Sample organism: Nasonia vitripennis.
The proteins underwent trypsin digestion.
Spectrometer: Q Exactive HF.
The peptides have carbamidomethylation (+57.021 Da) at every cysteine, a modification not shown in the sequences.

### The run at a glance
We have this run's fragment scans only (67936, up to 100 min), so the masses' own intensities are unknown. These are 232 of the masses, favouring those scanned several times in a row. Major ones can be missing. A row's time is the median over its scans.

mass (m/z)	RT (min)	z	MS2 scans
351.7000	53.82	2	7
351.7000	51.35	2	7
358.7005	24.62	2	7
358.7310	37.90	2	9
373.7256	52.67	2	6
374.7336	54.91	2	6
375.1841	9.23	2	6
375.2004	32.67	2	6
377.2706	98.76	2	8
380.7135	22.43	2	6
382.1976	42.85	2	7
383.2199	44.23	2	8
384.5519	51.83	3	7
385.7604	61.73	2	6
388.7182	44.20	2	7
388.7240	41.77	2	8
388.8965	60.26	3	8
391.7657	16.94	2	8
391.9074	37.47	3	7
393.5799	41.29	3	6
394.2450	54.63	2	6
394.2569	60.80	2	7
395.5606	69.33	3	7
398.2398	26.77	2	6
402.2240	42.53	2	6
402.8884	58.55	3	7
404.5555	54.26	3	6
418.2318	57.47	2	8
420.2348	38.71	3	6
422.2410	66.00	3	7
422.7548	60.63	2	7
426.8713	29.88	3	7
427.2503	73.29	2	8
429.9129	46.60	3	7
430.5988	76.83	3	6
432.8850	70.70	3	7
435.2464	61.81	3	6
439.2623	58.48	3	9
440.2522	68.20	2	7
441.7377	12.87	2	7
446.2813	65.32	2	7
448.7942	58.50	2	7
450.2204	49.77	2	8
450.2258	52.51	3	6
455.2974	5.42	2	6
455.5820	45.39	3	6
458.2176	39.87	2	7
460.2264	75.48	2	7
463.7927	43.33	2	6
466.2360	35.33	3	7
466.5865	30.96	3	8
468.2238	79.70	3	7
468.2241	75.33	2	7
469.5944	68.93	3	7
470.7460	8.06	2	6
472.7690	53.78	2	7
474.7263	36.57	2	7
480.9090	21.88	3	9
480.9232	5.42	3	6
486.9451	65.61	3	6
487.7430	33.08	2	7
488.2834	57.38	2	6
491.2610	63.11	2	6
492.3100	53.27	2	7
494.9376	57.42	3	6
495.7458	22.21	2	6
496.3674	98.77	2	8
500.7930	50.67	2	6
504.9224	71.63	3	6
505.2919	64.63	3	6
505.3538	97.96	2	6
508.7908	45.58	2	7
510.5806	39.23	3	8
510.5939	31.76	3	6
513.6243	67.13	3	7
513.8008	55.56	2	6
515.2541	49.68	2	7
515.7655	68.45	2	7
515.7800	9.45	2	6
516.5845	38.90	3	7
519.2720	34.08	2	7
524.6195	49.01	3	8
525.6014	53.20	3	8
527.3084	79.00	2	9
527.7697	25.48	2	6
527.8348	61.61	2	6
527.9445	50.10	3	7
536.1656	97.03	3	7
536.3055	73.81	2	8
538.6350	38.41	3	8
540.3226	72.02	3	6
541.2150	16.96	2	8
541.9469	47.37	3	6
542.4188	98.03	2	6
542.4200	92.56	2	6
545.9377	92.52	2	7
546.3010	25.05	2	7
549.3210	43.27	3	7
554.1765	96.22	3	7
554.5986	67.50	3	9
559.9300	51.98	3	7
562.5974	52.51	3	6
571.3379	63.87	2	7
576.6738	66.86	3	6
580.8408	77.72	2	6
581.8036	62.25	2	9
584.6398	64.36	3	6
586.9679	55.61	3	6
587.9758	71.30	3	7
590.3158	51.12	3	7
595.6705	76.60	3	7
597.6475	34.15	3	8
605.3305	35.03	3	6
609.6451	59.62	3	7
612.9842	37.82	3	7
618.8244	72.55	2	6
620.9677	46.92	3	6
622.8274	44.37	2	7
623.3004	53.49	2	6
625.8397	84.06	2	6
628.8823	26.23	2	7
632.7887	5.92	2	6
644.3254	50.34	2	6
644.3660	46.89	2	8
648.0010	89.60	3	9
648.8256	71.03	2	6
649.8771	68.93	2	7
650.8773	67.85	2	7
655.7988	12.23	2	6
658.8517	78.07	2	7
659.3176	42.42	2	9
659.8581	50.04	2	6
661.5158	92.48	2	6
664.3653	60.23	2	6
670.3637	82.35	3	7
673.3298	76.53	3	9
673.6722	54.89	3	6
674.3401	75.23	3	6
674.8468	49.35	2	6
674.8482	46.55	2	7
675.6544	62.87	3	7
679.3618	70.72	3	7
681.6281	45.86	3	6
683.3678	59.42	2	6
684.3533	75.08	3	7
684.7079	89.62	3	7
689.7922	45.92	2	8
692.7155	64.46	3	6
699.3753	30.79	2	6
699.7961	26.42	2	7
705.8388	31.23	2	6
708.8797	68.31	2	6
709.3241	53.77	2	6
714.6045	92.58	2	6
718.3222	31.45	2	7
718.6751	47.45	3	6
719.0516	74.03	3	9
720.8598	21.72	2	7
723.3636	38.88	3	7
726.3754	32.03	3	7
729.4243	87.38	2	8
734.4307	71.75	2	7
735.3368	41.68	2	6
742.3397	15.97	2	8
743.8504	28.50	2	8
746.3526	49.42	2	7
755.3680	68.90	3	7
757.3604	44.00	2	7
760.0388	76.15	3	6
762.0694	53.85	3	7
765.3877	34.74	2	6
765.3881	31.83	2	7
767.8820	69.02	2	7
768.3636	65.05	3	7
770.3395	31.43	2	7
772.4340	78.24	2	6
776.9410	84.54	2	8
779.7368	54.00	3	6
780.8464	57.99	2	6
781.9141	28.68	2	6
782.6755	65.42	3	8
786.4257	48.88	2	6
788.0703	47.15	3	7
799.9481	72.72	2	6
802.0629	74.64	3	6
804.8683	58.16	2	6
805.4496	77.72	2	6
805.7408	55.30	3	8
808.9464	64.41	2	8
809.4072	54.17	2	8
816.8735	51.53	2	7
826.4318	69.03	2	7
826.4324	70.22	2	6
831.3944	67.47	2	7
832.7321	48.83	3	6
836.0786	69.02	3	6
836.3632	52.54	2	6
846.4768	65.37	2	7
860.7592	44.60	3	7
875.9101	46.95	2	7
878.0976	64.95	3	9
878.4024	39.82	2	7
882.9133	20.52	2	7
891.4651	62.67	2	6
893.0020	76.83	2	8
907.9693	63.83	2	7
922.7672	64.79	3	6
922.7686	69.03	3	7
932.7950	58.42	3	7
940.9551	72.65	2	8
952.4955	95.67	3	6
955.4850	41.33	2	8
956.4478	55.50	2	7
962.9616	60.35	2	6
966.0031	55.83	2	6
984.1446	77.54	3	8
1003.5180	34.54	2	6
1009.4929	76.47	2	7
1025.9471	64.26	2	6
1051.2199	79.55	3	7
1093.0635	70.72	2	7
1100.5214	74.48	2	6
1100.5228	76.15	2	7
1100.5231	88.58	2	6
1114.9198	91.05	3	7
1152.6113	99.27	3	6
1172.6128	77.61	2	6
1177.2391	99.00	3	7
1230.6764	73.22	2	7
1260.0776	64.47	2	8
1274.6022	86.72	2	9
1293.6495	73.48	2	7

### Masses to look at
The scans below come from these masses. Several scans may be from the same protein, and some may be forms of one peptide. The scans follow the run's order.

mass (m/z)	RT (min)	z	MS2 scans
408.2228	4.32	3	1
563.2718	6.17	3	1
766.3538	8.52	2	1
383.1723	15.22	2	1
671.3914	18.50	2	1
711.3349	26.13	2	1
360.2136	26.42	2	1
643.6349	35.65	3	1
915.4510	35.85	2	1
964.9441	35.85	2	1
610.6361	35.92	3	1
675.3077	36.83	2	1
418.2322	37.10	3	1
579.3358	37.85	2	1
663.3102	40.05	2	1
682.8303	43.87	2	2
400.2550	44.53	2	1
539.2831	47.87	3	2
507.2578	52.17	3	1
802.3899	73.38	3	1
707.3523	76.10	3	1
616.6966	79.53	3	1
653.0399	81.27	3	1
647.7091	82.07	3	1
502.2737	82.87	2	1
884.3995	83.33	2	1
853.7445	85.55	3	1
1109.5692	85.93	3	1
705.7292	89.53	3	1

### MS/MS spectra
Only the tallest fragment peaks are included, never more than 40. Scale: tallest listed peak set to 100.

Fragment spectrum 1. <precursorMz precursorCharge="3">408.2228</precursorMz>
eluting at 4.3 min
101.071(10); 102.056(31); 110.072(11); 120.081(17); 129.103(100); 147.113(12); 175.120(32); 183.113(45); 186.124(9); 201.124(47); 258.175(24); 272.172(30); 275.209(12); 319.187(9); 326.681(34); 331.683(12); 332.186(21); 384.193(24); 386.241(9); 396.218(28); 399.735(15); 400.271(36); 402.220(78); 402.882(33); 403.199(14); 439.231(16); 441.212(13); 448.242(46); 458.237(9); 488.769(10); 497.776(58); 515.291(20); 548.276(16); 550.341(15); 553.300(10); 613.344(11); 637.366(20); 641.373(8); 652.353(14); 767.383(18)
Peaks accounted for:
175.120 → y1
272.172 → y2
400.271 → y3
515.291 → y4
652.353 → y5
326.681 → y5++
767.383 → y6
384.193 → y6++
448.242 → y7++
497.776 → y8++
332.186 → y8+++
488.769 → y8-H2O++
553.300 → b5-H2O
403.199 → b7-H2O++
102.056 → a1
201.124 → a2
402.220 → prec-H2O+++
110.072 → H immonium
Putative peptide: EVVKDHDKPR, 99%
Protein: Actin-like protein 6A (100123635, A0A7M7J4L3)

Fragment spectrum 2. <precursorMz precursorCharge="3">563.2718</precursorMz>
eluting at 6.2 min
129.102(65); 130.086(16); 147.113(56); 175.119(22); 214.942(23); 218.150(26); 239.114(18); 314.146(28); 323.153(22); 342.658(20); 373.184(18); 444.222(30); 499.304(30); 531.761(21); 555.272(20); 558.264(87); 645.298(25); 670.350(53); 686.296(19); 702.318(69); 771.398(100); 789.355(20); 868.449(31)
Peaks accounted for:
147.113 → y1
218.150 → y2
670.350 → y6
771.398 → y7
373.184 → b3
444.222 → b4
558.264 → b5
645.298 → b6
323.153 → b6++
702.318 → b7
789.355 → b8
686.296 → b13++
129.102 → y1-H2O
130.086 → y1-NH3
314.146 → b6-H2O++
342.658 → b7-H2O++
Putative peptide: RDTANSGSQTSEHVAK, 99%
Protein: 15-hydroxyprostaglandin dehydrogenase [NAD(+)] (100122548, A0A7M7H9I1)

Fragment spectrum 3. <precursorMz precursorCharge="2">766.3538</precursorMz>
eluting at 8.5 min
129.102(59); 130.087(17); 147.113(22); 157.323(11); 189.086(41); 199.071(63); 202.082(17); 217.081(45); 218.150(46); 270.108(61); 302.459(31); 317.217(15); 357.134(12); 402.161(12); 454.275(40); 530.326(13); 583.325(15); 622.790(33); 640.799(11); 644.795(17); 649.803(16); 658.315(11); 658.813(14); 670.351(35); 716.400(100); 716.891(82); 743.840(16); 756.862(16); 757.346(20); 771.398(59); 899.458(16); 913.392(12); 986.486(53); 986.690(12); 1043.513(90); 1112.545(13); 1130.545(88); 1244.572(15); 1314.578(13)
Relative to scan 2, this peptide measures about 156.10 Da lighter. The peaks in common include scan 2's y1, y2, y6 and y7. Shifted by that mass: scan 2's b3 to 217.081 (b2 here), b5 to 402.161 (b4 here).
Peaks accounted for:
147.113 → y1
218.150 → y2
317.217 → y3
454.275 → y4
583.325 → y5
670.351 → y6
771.398 → y7
899.458 → y8
986.486 → y9
1043.513 → y10
1130.545 → y11
1244.572 → y12
622.790 → y12++
658.315 → y13++
217.081 → b2
402.161 → b4
129.102 → y1-H2O
130.087 → y1-NH3
1112.545 → y11-H2O
649.803 → y13-NH3++
199.071 → b2-H2O
270.108 → b3-H2O
189.086 → a2
757.346 → prec-H2O++
202.082 → int(NS)
658.813 → y13++ 13C
Putative peptide: DTANSGSQTSEHVAK, 99%
Protein: 15-hydroxyprostaglandin dehydrogenase [NAD(+)] (100122548, A0A7M7H9I1)

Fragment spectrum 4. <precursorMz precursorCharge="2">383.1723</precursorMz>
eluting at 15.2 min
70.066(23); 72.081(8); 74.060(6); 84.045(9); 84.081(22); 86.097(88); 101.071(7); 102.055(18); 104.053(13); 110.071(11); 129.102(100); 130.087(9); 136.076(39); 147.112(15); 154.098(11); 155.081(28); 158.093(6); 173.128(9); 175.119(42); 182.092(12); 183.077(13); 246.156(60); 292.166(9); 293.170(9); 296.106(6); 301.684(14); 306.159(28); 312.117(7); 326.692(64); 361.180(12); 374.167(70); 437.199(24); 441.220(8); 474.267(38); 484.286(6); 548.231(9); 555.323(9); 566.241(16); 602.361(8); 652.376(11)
Peaks accounted for: no ion series assigned
Putative peptide: not identified

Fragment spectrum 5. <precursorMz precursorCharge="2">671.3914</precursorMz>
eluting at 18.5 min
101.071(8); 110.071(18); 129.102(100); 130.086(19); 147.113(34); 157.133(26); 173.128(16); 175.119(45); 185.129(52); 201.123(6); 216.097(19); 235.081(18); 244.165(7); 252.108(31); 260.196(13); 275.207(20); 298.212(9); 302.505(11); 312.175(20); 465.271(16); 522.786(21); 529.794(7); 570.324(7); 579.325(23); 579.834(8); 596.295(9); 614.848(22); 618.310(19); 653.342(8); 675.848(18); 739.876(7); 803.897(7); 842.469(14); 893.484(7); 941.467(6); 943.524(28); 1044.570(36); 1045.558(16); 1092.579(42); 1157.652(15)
Peaks accounted for:
147.113 → y1
275.207 → y2
842.469 → y7
943.524 → y8
1044.570 → y9
522.786 → y9++
1157.652 → y10
579.325 → y10++
614.848 → y11++
185.129 → b2
298.212 → b3
129.102 → y1-H2O
130.086 → y1-NH3
570.324 → y10-H2O++
157.133 → a2
173.128 → int(TV-CO)
201.123 → int(TV)
110.071 → H immonium
Putative peptide: IALTTTEHTVKK, 99%
Protein: CCR4-NOT transcription complex subunit 1 (A0A7M7LSC3)

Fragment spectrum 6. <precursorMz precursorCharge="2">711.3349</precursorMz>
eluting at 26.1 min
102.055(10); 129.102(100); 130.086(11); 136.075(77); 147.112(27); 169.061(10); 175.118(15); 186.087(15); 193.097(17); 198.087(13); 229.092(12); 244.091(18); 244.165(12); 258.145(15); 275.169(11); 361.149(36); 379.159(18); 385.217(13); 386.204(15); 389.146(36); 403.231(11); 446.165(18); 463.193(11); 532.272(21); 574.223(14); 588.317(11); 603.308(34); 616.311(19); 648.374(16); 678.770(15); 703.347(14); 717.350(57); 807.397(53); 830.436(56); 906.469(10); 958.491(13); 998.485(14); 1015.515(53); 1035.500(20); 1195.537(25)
Peaks accounted for:
147.112 → y1
275.169 → y2
403.231 → y3
532.272 → y4
603.308 → y5
717.350 → y6
830.436 → y7
958.491 → y8
1015.515 → y9
244.091 → b3
129.102 → y1-H2O
130.086 → y1-NH3
258.145 → y2-NH3
385.217 → y3-H2O
386.204 → y3-NH3
998.485 → y9-NH3
169.061 → b2-H2O
389.146 → b4-H2O
446.165 → b5-H2O
574.223 → b6-H2O
102.055 → a1
186.087 → int(GQ)
136.075 → Y immonium
Putative peptide: EGGYGQLNAEQQK, 99%
Protein: Protein Skeletor (A0A7M7IV89)
Looks chimeric with: KVCEVPFNSTNK (2+, m/z 711.86): b5 616.311, y7 807.397, y8 906.469, y10 1195.537

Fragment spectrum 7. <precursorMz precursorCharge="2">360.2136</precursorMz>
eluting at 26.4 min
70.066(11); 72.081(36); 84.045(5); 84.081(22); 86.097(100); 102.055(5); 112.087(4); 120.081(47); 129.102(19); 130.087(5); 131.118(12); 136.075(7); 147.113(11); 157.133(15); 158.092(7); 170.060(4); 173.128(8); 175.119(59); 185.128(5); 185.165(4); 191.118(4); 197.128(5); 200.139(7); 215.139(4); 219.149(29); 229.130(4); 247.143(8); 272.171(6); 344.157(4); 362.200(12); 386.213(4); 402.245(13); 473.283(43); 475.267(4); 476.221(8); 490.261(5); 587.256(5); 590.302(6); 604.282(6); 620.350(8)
Peaks accounted for:
175.119 → y1
402.245 → y4
473.283 → y5
620.350 → y6
247.143 → b2
158.092 → y1-NH3
229.130 → b2-H2O
219.149 → a2
72.081 → V immonium
112.087 → R-NH3 immonium
120.081 → F immonium
Putative peptide: VFAGVAR, 98%
Protein: Protein Skeletor (A0A7M7IV89)

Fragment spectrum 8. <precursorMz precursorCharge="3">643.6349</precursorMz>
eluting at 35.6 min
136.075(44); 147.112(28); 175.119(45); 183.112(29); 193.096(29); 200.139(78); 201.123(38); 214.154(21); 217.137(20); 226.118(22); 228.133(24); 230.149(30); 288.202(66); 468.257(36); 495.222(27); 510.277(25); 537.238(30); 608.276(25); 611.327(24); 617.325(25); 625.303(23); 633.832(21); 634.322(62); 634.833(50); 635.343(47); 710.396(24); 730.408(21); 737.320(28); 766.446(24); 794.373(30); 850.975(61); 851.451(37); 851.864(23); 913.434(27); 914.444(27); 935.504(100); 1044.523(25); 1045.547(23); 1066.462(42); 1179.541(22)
Peaks accounted for:
175.119 → y1
288.202 → y2
1066.462 → y10
1179.541 → y11
228.133 → b2
200.139 → a2
Putative peptide: NLEANAHLSSDSTGEDIR, 90%
Protein: Protein Skeletor (A0A7M7IV89)
Looks chimeric with: TKGPDAALKLPQVTPHTR (3+, m/z 644.03): b2 230.149, y4 510.277, y5 611.327, y6 710.396, y8 935.504

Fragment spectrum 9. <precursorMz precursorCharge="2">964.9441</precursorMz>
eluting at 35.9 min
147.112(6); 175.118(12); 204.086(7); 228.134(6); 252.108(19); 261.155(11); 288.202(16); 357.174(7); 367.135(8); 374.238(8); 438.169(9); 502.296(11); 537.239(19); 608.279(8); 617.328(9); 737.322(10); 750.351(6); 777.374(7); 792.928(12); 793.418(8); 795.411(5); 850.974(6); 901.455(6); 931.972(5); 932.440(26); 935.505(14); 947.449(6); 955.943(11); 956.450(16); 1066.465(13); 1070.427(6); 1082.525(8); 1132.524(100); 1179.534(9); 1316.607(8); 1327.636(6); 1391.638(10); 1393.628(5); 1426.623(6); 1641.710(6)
Same neutral mass as scan 8, in a different charge state and at about the same time. Recurring here: scan 8's b2, y1, y2, y10 and y11.
Peaks accounted for:
175.118 → y1
288.202 → y2
777.374 → y7
1066.465 → y10
1179.534 → y11
1316.607 → y12
228.134 → b2
357.174 → b3
750.351 → b7
1641.710 → b16
955.943 → prec-H2O++
956.450 → prec-H2O++ 13C
Putative peptide: NLEANAHLSSDSTGEDIR, 90%
Protein: Protein Skeletor (A0A7M7IV89)
Looks chimeric with: HNDAVAEM(ox)GEQIDQLNK (2+, m/z 964.44): y1 147.112, b2 252.108, y2 261.155, b3 367.135, y3 374.238, b4 438.169, y4 502.296, b5 537.239, b6 608.279, y5 617.328, b7 737.322, y12 1391.638

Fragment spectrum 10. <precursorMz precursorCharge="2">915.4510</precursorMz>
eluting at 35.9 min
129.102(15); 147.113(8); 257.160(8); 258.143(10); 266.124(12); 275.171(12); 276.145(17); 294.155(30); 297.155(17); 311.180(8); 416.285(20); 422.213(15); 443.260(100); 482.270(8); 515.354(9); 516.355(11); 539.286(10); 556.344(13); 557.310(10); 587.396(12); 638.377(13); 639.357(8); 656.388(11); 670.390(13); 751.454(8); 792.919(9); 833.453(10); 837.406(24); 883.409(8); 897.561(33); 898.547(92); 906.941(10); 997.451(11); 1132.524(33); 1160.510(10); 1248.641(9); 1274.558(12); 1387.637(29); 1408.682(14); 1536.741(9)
Peaks accounted for:
147.113 → y1
275.171 → y2
443.260 → y4
556.344 → y5
670.390 → y6
833.453 → y7
1248.641 → y11
1408.682 → y12
1536.741 → y13
837.406 → y14++
294.155 → b3
422.213 → b4
997.451 → b9
1160.510 → b10
1274.558 → b11
1387.637 → b12
257.160 → y2-H2O
258.143 → y2-NH3
276.145 → b3-H2O
129.102 → a2
1132.524 → a10
906.941 → prec-NH3++
266.124 → int(HQ)
297.155 → int(PAQ)
Putative peptide: GVHQCTNSLYNLPAQK, 99%
Protein: Protein Skeletor (A0A7M7IV89)

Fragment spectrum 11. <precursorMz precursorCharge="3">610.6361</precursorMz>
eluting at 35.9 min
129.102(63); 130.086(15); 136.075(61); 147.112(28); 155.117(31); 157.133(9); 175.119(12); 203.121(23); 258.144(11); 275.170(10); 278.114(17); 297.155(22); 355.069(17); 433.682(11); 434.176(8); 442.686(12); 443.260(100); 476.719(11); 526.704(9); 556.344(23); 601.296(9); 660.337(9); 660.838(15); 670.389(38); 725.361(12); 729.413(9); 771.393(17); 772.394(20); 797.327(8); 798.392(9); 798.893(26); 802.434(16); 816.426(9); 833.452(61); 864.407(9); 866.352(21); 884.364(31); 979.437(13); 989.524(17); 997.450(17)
The same neutral mass as scan 10, in a different charge state and at about the same time. The peaks in common include that scan's b9, y1, y2, y4, y5, y6 and y7.
Peaks accounted for:
147.112 → y1
275.170 → y2
443.260 → y4
556.344 → y5
670.389 → y6
833.452 → y7
797.327 → b7
884.364 → b8
442.686 → b8++
997.450 → b9
130.086 → y1-NH3
258.144 → y2-NH3
816.426 → y7-NH3
866.352 → b8-H2O
433.682 → b8-H2O++
434.176 → b8-NH3++
979.437 → b9-H2O
129.102 → a2
278.114 → int(YN)
297.155 → int(PAQ)
136.075 → Y immonium
Putative peptide: GVHQCTNSLYNLPAQK, 99%
Protein: Protein Skeletor (A0A7M7IV89)

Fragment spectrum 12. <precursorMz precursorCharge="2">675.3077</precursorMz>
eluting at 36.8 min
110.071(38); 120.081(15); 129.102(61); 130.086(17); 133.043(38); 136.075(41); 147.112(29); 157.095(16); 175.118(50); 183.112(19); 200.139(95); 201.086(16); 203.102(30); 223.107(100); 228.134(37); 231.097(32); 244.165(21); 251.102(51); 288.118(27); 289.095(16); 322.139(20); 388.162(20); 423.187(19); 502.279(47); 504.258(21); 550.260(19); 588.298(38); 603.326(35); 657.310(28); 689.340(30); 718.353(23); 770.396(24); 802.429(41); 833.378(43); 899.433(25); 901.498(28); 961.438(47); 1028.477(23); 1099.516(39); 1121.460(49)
Peaks accounted for:
147.112 → y1
657.310 → y6
770.396 → y7
899.433 → y8
1028.477 → y9
1099.516 → y10
550.260 → y10++
251.102 → b2
322.139 → b3
129.102 → y1-H2O
130.086 → y1-NH3
200.139 → y2-H2O
223.107 → a2
110.071 → H immonium
136.075 → Y immonium
Putative peptide: SYAEELMNHGAK, 90%
Protein: 15-hydroxyprostaglandin dehydrogenase [NAD(+)] (100122548, A0A7M7H9I1)
Looks chimeric with: NLCQDDTPMVR (2+, m/z 674.80): y1 175.118, b2 228.134, b3 388.162, y4 502.279, y5 603.326, y6 718.353, y7 833.378, y8 961.438, y9 1121.460

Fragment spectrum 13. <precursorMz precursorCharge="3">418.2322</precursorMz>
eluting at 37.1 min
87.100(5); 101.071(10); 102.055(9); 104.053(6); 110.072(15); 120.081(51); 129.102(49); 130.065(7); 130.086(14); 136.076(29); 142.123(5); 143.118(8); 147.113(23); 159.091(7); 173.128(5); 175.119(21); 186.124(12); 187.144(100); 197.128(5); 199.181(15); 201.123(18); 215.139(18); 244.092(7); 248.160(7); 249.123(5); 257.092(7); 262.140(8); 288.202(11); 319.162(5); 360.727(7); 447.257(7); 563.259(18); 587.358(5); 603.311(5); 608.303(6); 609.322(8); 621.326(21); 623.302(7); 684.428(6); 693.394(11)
Peaks accounted for: no ion series assigned
Putative peptide: unidentified

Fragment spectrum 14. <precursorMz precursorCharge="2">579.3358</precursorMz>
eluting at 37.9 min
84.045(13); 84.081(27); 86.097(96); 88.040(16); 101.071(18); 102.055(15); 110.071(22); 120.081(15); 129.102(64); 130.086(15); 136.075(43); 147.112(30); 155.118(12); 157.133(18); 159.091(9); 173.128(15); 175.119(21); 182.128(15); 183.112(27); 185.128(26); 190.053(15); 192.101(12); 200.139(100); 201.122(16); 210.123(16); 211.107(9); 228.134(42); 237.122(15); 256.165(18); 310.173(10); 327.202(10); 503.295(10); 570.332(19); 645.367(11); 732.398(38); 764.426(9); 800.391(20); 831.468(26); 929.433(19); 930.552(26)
Peaks accounted for:
175.119 → y1
645.367 → y6
732.398 → y7
831.468 → y8
228.134 → b2
327.202 → b3
210.123 → b2-H2O
211.107 → b2-NH3
310.173 → b3-NH3
101.071 → a1
200.139 → a2
570.332 → prec-H2O++
84.045 → Q-NH3 immonium
Putative peptide: QVVVSSVANVR, 99%
Protein: Down syndrome cell adhesion molecule-like protein Dscam2 (A0A7M7QG46)

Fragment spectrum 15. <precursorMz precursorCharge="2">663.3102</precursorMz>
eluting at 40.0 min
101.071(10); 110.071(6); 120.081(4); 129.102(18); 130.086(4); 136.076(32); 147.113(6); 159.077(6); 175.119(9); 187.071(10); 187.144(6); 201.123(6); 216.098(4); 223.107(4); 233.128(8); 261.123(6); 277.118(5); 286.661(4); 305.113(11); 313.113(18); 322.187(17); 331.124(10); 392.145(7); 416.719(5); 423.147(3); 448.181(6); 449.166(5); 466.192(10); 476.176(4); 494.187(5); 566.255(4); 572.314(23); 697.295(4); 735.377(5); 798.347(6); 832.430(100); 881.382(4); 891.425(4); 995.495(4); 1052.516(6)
Peaks accounted for:
175.119 → y1
572.314 → y6
286.661 → y6++
735.377 → y7
832.430 → y8
416.719 → y8++
995.495 → y9
1052.516 → y10
187.071 → b2
331.124 → b4
494.187 → b5
313.113 → b4-H2O
476.176 → b5-H2O
159.077 → a2
466.192 → a5
216.098 → int(ASG)
233.128 → int(YP-CO)
261.123 → int(YP)
136.076 → Y immonium
Putative peptide: DASGYPYPTAAGR, 99%
Protein: Protein Skeletor (A0A7M7IV89)

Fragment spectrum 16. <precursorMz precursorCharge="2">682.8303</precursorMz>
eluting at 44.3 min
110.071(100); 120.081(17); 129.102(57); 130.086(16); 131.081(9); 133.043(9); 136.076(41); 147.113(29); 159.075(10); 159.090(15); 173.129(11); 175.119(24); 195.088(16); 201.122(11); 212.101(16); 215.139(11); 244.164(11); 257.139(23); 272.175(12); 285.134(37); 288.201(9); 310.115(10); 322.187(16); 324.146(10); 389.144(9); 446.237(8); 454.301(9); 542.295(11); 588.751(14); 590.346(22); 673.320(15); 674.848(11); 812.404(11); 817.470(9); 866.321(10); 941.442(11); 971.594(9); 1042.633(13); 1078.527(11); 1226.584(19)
Peaks accounted for:
175.119 → y1
812.404 → y7
941.442 → y8
1226.584 → y11
195.088 → b2
310.115 → b3
673.320 → prec-H2O++
110.071 → H immonium
120.081 → F immonium
136.076 → Y immonium
Putative peptide: HGDIEGFNVGYR picked at isotope +1, 99%
Protein: Down syndrome cell adhesion molecule-like protein Dscam2 (A0A7M7QG46)

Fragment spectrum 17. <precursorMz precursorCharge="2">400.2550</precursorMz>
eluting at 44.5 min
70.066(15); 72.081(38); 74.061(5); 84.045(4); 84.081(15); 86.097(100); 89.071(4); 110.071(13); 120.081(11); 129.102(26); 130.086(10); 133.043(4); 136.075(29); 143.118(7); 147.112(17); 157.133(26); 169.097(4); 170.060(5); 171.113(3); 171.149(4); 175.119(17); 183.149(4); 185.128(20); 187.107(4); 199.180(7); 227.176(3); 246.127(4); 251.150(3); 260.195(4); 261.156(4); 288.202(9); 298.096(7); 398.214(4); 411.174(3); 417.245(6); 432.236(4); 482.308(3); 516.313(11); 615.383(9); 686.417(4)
Peaks accounted for:
175.119 → y1
288.202 → y2
417.245 → y3
516.313 → y4
615.383 → y5
686.417 → y6
185.128 → b2
157.133 → a2
143.118 → int(AV-CO)
171.113 → int(AV)
72.081 → V immonium
84.045 → E-H2O immonium
86.097 → L/I immonium
Putative peptide: LAVVEIR, 99%
Protein: ELMO domain-containing protein (A0A7M7Q1B2)

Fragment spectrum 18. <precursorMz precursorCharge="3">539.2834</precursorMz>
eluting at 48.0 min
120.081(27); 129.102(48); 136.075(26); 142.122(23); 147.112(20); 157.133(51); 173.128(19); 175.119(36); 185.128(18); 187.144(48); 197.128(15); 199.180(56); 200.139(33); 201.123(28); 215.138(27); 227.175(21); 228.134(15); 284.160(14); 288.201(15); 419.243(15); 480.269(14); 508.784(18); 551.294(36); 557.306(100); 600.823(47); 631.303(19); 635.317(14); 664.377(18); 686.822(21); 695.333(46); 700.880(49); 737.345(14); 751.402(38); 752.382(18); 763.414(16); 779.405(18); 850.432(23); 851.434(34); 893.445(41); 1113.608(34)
Peaks accounted for:
175.119 → y1
Putative peptide: AAPEIDNKEALTWR picked at isotope +2, 40%; or LLQDDLESERELR, 30%
Protein: CCR4-NOT transcription complex subunit 1 (A0A7M7LSC3), if the peptide is right

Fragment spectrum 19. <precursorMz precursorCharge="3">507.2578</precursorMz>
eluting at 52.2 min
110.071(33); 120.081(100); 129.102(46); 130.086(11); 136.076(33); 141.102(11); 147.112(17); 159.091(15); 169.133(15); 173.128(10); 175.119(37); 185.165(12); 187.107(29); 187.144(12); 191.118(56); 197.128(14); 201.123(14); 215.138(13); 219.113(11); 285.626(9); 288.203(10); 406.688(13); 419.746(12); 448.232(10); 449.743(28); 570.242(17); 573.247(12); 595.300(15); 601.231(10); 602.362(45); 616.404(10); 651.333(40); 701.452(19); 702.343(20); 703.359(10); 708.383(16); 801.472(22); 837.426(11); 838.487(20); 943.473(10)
Peaks accounted for:
175.119 → y1
602.362 → y6
838.487 → y8
419.746 → y8++
651.333 → y12++
219.113 → b2
191.118 → a2
187.144 → int(LT-CO)
197.128 → int(LT-H2O)
215.138 → int(LT)
110.071 → H immonium
120.081 → F immonium
136.076 → Y immonium
Putative peptide: AFGDQYHVGLTGVR, 75%; or M(ox)REHLELFWSR, 10%
Protein: 15-hydroxyprostaglandin dehydrogenase [NAD(+)] (100122548, A0A7M7H9I1), if the peptide is right

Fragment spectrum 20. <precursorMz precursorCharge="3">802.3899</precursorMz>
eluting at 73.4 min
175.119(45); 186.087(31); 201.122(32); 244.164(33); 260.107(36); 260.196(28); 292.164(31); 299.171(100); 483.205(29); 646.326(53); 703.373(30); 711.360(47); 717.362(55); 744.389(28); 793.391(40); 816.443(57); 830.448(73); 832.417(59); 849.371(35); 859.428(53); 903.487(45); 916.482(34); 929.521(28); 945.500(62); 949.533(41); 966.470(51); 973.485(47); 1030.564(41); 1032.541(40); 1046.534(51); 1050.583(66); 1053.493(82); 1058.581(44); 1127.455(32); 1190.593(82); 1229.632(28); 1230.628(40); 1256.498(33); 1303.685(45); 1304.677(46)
Peaks accounted for:
175.119 → y1
859.428 → y15++
973.485 → y17++
1053.493 → y18++
793.391 → y14-H2O++
Putative peptide: VSICDINAEEGEKLYHTLASR, 60%
Protein: 15-hydroxyprostaglandin dehydrogenase [NAD(+)] (100122548, A0A7M7H9I1), if the peptide is right
Looks chimeric with: NALICTVLASAGQQR (2+, m/z 801.42): b2 186.087, b3 299.171, y6 646.326, y7 717.362, y8 830.448, y9 929.521, y10 1030.564, y11 1190.593, y12 1303.685

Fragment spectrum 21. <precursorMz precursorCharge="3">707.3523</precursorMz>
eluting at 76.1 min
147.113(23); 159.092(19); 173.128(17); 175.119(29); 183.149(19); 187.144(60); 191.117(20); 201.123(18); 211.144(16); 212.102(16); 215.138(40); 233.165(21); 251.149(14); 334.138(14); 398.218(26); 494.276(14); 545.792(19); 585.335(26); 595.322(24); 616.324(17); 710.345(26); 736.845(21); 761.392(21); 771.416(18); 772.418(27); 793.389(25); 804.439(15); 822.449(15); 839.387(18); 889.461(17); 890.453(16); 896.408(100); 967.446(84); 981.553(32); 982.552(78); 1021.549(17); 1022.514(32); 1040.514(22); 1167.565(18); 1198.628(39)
Peaks accounted for:
175.119 → y1
494.276 → y4
595.322 → y5
710.345 → y6
839.387 → y7
896.408 → y8
967.446 → y9
1167.565 → y11
822.449 → b7
1040.514 → b9
804.439 → b7-H2O
1022.514 → b9-H2O
215.138 → a2
173.128 → int(SI-CO)
201.123 → int(SI)
159.092 → W immonium
Putative peptide: ELKPWPAMSIAGEDTFTAR, 99%
Protein: Protein Skeletor (A0A7M7IV89)

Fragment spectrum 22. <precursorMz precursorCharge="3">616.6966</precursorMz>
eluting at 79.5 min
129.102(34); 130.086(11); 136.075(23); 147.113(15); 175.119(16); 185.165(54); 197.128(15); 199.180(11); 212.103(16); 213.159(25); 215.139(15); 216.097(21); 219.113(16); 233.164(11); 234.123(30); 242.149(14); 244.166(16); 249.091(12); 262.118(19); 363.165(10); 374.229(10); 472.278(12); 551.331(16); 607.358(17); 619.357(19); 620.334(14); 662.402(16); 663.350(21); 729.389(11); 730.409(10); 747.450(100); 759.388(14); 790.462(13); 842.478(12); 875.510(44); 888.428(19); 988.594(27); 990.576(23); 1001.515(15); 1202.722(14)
Peaks accounted for:
147.113 → y1
551.331 → y4
747.450 → y6
374.229 → y6++
875.510 → y7
988.594 → y8
1202.722 → y10
213.159 → b2
129.102 → y1-H2O
130.086 → y1-NH3
729.389 → b7-H2O
842.478 → b8-H2O
185.165 → a2
197.128 → int(PV)
215.139 → int(LT)
216.097 → int(TN)
219.113 → int(FA)
234.123 → int(NF-CO)
242.149 → int(IQ)
262.118 → int(NF)
363.165 → int(TNF)
Putative peptide: VLTNFATLIQPVTFRK, 90%
Protein: CCR4-NOT transcription complex subunit 1 (A0A7M7LSC3)

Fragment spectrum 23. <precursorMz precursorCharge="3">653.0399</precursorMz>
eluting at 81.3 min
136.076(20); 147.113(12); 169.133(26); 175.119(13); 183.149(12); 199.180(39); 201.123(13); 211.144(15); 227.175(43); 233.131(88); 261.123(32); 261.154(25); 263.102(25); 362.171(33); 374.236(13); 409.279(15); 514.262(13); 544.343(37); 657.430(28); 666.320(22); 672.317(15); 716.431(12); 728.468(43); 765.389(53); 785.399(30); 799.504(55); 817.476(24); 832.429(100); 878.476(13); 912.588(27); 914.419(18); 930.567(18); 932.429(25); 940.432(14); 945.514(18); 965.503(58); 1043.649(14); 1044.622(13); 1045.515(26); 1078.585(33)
Peaks accounted for:
147.113 → y1
261.154 → y2
374.236 → y3
544.343 → y5
657.430 → y6
728.468 → y7
799.504 → y8
912.588 → y9
261.123 → b2
932.429 → b8
1045.515 → b9
914.419 → b8-H2O
514.262 → b9-H2O++
233.131 → a2
672.317 → int(PDKETT)
Putative peptide: M(ox)IPDKETTIIAAIGLLNK, 99%
Protein: Protein Skeletor (A0A7M7IV89)

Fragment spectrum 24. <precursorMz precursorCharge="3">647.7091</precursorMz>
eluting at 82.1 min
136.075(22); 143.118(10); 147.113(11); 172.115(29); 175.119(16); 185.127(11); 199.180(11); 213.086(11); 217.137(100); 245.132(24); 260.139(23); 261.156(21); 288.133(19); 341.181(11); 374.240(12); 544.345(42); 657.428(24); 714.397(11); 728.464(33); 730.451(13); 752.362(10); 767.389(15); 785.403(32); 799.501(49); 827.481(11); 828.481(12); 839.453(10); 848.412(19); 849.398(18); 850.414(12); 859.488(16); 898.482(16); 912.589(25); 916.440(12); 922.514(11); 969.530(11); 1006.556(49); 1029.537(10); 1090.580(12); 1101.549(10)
Relative to scan 23, this peptide measures about 15.99 Da lighter. Shared peaks include that scan's y1, y2, y3, y5, y6, y7, y8 and y9. Shifted by that mass: that scan's b2 to 245.132, b8 to 916.440, b9 to 1029.537.
Peaks accounted for:
147.113 → y1
261.156 → y2
374.240 → y3
544.345 → y5
657.428 → y6
728.464 → y7
799.501 → y8
912.589 → y9
245.132 → b2
916.440 → b8
1029.537 → b9
217.137 → a2
185.127 → int(IA)
213.086 → int(PD)
341.181 → int(PDK)
Putative peptide: MIPDKETTIIAAIGLLNK, 99%
Protein: Protein Skeletor (A0A7M7IV89)

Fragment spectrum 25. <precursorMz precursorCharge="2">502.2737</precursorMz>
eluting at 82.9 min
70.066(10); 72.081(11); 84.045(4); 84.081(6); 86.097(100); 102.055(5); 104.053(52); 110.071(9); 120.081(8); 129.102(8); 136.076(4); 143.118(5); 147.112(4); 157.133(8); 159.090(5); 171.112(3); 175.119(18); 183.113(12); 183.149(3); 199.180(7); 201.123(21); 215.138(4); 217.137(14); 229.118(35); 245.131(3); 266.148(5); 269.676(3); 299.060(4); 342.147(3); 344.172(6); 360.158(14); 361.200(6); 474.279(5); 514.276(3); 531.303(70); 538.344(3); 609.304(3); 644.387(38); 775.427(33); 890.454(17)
Peaks accounted for:
175.119 → y1
361.200 → y2
474.279 → y3
531.303 → y4
644.387 → y5
775.427 → y6
890.454 → y7
229.118 → b2
360.158 → b3
344.172 → y2-NH3
514.276 → y4-NH3
342.147 → b3-H2O
201.123 → a2
143.118 → int(LG-CO)
171.112 → int(LG)
217.137 → int(ML-CO)
245.131 → int(ML)
86.097 → L/I immonium
104.053 → M immonium
159.090 → W immonium
Putative peptide: LDMLGLWR, 99%
Protein: Sinuous (100119070, A0A7M7GAM2)

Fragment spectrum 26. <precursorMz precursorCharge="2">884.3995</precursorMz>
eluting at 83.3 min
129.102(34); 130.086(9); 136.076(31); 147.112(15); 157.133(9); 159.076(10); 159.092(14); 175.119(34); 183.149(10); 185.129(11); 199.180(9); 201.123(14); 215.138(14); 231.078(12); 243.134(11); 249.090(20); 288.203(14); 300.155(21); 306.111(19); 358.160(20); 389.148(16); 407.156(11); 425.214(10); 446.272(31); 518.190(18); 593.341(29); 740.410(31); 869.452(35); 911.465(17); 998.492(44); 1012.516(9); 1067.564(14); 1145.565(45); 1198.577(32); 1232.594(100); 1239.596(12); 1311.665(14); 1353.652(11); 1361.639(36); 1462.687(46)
Peaks accounted for:
175.119 → y1
288.203 → y2
446.272 → y4
593.341 → y5
740.410 → y6
869.452 → y7
998.492 → y8
1145.565 → y9
1232.594 → y10
1361.639 → y11
1462.687 → y12
159.076 → b2
306.111 → b3
407.156 → b4
389.148 → b4-H2O
518.190 → b5-H2O
215.138 → int(TL)
231.078 → int(M(ox)T-H2O)
249.090 → int(M(ox)T)
Putative peptide: SAM(ox)TESFEEFFGTLR, 99%
Protein: Protein Skeletor (A0A7M7IV89)

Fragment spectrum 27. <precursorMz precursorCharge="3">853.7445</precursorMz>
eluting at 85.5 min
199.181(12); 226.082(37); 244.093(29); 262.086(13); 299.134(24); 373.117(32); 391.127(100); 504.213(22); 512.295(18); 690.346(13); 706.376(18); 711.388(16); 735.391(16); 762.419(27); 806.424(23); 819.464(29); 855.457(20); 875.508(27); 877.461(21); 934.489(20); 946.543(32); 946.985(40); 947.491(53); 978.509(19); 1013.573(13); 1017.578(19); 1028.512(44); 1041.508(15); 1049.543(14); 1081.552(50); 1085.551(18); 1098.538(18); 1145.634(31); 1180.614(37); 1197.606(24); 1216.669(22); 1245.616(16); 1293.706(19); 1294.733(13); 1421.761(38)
Peaks accounted for:
512.295 → y4
706.376 → y6
819.464 → y7
934.489 → y8
1081.552 → y9
1180.614 → y10
1293.706 → y11
1421.761 → y13
711.388 → y13++
946.985 → y18++
1028.512 → y19++
244.093 → b2
391.127 → b3
504.213 → b4
226.082 → b2-H2O
373.117 → b3-H2O
262.086 → int(NM(ox))
947.491 → y18++ 13C
Putative peptide: (ac)-SNM(ox)LYGGDEIGALVFDLGHHSLR, 99%
Protein: Actin-like protein 6A (100123635, A0A7M7J4L3)

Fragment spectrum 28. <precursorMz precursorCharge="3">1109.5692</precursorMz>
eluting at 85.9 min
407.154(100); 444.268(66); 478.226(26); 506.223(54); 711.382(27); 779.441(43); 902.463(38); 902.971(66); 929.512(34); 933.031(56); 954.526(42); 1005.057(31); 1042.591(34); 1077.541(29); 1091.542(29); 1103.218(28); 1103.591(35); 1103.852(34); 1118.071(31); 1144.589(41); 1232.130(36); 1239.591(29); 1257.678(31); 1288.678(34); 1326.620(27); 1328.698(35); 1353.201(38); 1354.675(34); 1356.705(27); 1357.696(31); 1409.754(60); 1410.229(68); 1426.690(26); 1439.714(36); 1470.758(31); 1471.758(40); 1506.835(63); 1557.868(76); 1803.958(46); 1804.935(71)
Peaks accounted for:
929.512 → y8
1042.591 → y9
1557.868 → y14
779.441 → y14++
933.031 → y17++
1005.057 → y19++
1103.218 → prec-NH3+++
Putative peptide: EGEGMWQQQELSGPPLPYAALIDELKPATR picked at isotope +2, 55%
Protein: Down syndrome cell adhesion molecule-like protein Dscam2 (A0A7M7QG46), if the peptide is right

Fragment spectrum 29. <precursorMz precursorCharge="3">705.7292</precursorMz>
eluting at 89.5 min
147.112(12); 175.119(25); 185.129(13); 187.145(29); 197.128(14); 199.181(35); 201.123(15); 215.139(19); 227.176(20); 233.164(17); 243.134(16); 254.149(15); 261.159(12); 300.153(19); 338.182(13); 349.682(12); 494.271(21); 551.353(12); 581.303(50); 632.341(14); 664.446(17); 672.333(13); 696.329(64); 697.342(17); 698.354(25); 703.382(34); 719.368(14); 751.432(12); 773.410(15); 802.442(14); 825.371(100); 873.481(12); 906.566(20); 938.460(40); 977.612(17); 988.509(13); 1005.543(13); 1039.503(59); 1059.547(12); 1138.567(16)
Peaks accounted for:
175.119 → y1
338.182 → y2
494.271 → y4
581.303 → y5
696.329 → y6
825.371 → y7
938.460 → y8
1039.503 → y9
1138.567 → y10
227.176 → b2
906.566 → b9
199.181 → a2
185.129 → int(LA)
187.145 → int(TL-CO)
197.128 → int(PV)
201.123 → int(VT)
215.139 → int(TL)
243.134 → int(IE)
254.149 → int(GPV)
300.153 → int(EAV)
Putative peptide: LLGPVLAIEAVTLEDSGVYR, 99%
Protein: Down syndrome cell adhesion molecule-like protein Dscam2 (A0A7M7QG46)

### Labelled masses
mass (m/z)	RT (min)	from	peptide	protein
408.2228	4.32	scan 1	EVVKDHDKPR	Actin-like protein 6A (A0A7M7J4L3)
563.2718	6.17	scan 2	RDTANSGSQTSEHVAK	15-hydroxyprostaglandin dehydrogenase [NAD(+)] (A0A7M7H9I1)
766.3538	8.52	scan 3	DTANSGSQTSEHVAK	15-hydroxyprostaglandin dehydrogenase [NAD(+)] (A0A7M7H9I1)
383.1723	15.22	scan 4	unlabelled	-
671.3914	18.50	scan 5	IALTTTEHTVKK	CCR4-NOT transcription complex subunit 1 (A0A7M7LSC3)
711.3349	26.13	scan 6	EGGYGQLNAEQQK	Protein Skeletor (A0A7M7IV89)
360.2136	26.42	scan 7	VFAGVAR	Protein Skeletor (A0A7M7IV89)
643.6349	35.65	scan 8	NLEANAHLSSDSTGEDIR	Protein Skeletor (A0A7M7IV89)
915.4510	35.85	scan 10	GVHQCTNSLYNLPAQK	Protein Skeletor (A0A7M7IV89)
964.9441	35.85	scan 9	NLEANAHLSSDSTGEDIR	Protein Skeletor (A0A7M7IV89)
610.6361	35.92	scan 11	GVHQCTNSLYNLPAQK	Protein Skeletor (A0A7M7IV89)
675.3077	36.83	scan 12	SYAEELMNHGAK	15-hydroxyprostaglandin dehydrogenase [NAD(+)] (A0A7M7H9I1)
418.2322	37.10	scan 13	unlabelled	-
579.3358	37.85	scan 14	QVVVSSVANVR	Down syndrome cell adhesion molecule-like protein Dscam2 (A0A7M7QG46)
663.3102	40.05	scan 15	DASGYPYPTAAGR	Protein Skeletor (A0A7M7IV89)
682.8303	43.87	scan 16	HGDIEGFNVGYR picked at isotope +1	Down syndrome cell adhesion molecule-like protein Dscam2 (A0A7M7QG46)
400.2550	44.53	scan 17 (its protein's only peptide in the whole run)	LAVVEIR	ELMO domain-containing protein (A0A7M7Q1B2) (rests on one peptide)
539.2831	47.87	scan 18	AAPEIDNKEALTWR picked at isotope +2 (only a guess)	CCR4-NOT transcription complex subunit 1 (A0A7M7LSC3), if the peptide is right
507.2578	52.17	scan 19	AFGDQYHVGLTGVR (uncertain)	15-hydroxyprostaglandin dehydrogenase [NAD(+)] (A0A7M7H9I1), if the peptide is right
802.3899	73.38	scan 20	VSICDINAEEGEKLYHTLASR (uncertain)	15-hydroxyprostaglandin dehydrogenase [NAD(+)] (A0A7M7H9I1), if the peptide is right
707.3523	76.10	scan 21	ELKPWPAMSIAGEDTFTAR	Protein Skeletor (A0A7M7IV89)
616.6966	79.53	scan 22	VLTNFATLIQPVTFRK	CCR4-NOT transcription complex subunit 1 (A0A7M7LSC3)
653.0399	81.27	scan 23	M(ox)IPDKETTIIAAIGLLNK	Protein Skeletor (A0A7M7IV89)
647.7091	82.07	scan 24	MIPDKETTIIAAIGLLNK	Protein Skeletor (A0A7M7IV89)
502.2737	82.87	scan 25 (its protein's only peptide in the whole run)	LDMLGLWR	Sinuous (A0A7M7GAM2) (rests on one peptide)
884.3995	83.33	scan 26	SAM(ox)TESFEEFFGTLR	Protein Skeletor (A0A7M7IV89)
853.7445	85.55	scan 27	(ac)-SNM(ox)LYGGDEIGALVFDLGHHSLR	Actin-like protein 6A (A0A7M7J4L3)
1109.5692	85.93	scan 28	EGEGMWQQQELSGPPLPYAALIDELKPATR picked at isotope +2 (uncertain)	Down syndrome cell adhesion molecule-like protein Dscam2 (A0A7M7QG46), if the peptide is right
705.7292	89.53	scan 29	LLGPVLAIEAVTLEDSGVYR	Down syndrome cell adhesion molecule-like protein Dscam2 (A0A7M7QG46)

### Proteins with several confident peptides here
- Scans 1 and 27: 2 peptides of Actin-like protein 6A (100123635, A0A7M7J4L3). These scans cover residues 2-24 and 234-243 of its 439 residues.
- Scans 2, 3 and 12: 3 peptides of 15-hydroxyprostaglandin dehydrogenase [NAD(+)] (100122548, A0A7M7H9I1). These scans cover residues 20-31 and 209-224 of its 255 residues. Scans 19 and 20 may belong here too.
- Scans 5 and 22: 2 peptides of CCR4-NOT transcription complex subunit 1 (A0A7M7LSC3). These scans cover residues 1452-1463 and 2234-2249 of its 2448 residues. Scan 18 may belong here too.
- Scans 6, 7, 8, 9, 10, 11, 15, 21, 23, 24 and 26: 8 peptides of Protein Skeletor (A0A7M7IV89). These scans cover residues 423-458, 465-499, 566-578, 582-601 and 613-627 of its 704 residues.
- Scans 14, 16 and 29: 3 peptides of Down syndrome cell adhesion molecule-like protein Dscam2 (A0A7M7QG46). These scans cover residues 227-237, 299-318 and 1140-1151 of its 2035 residues. Scan 28 may belong here too.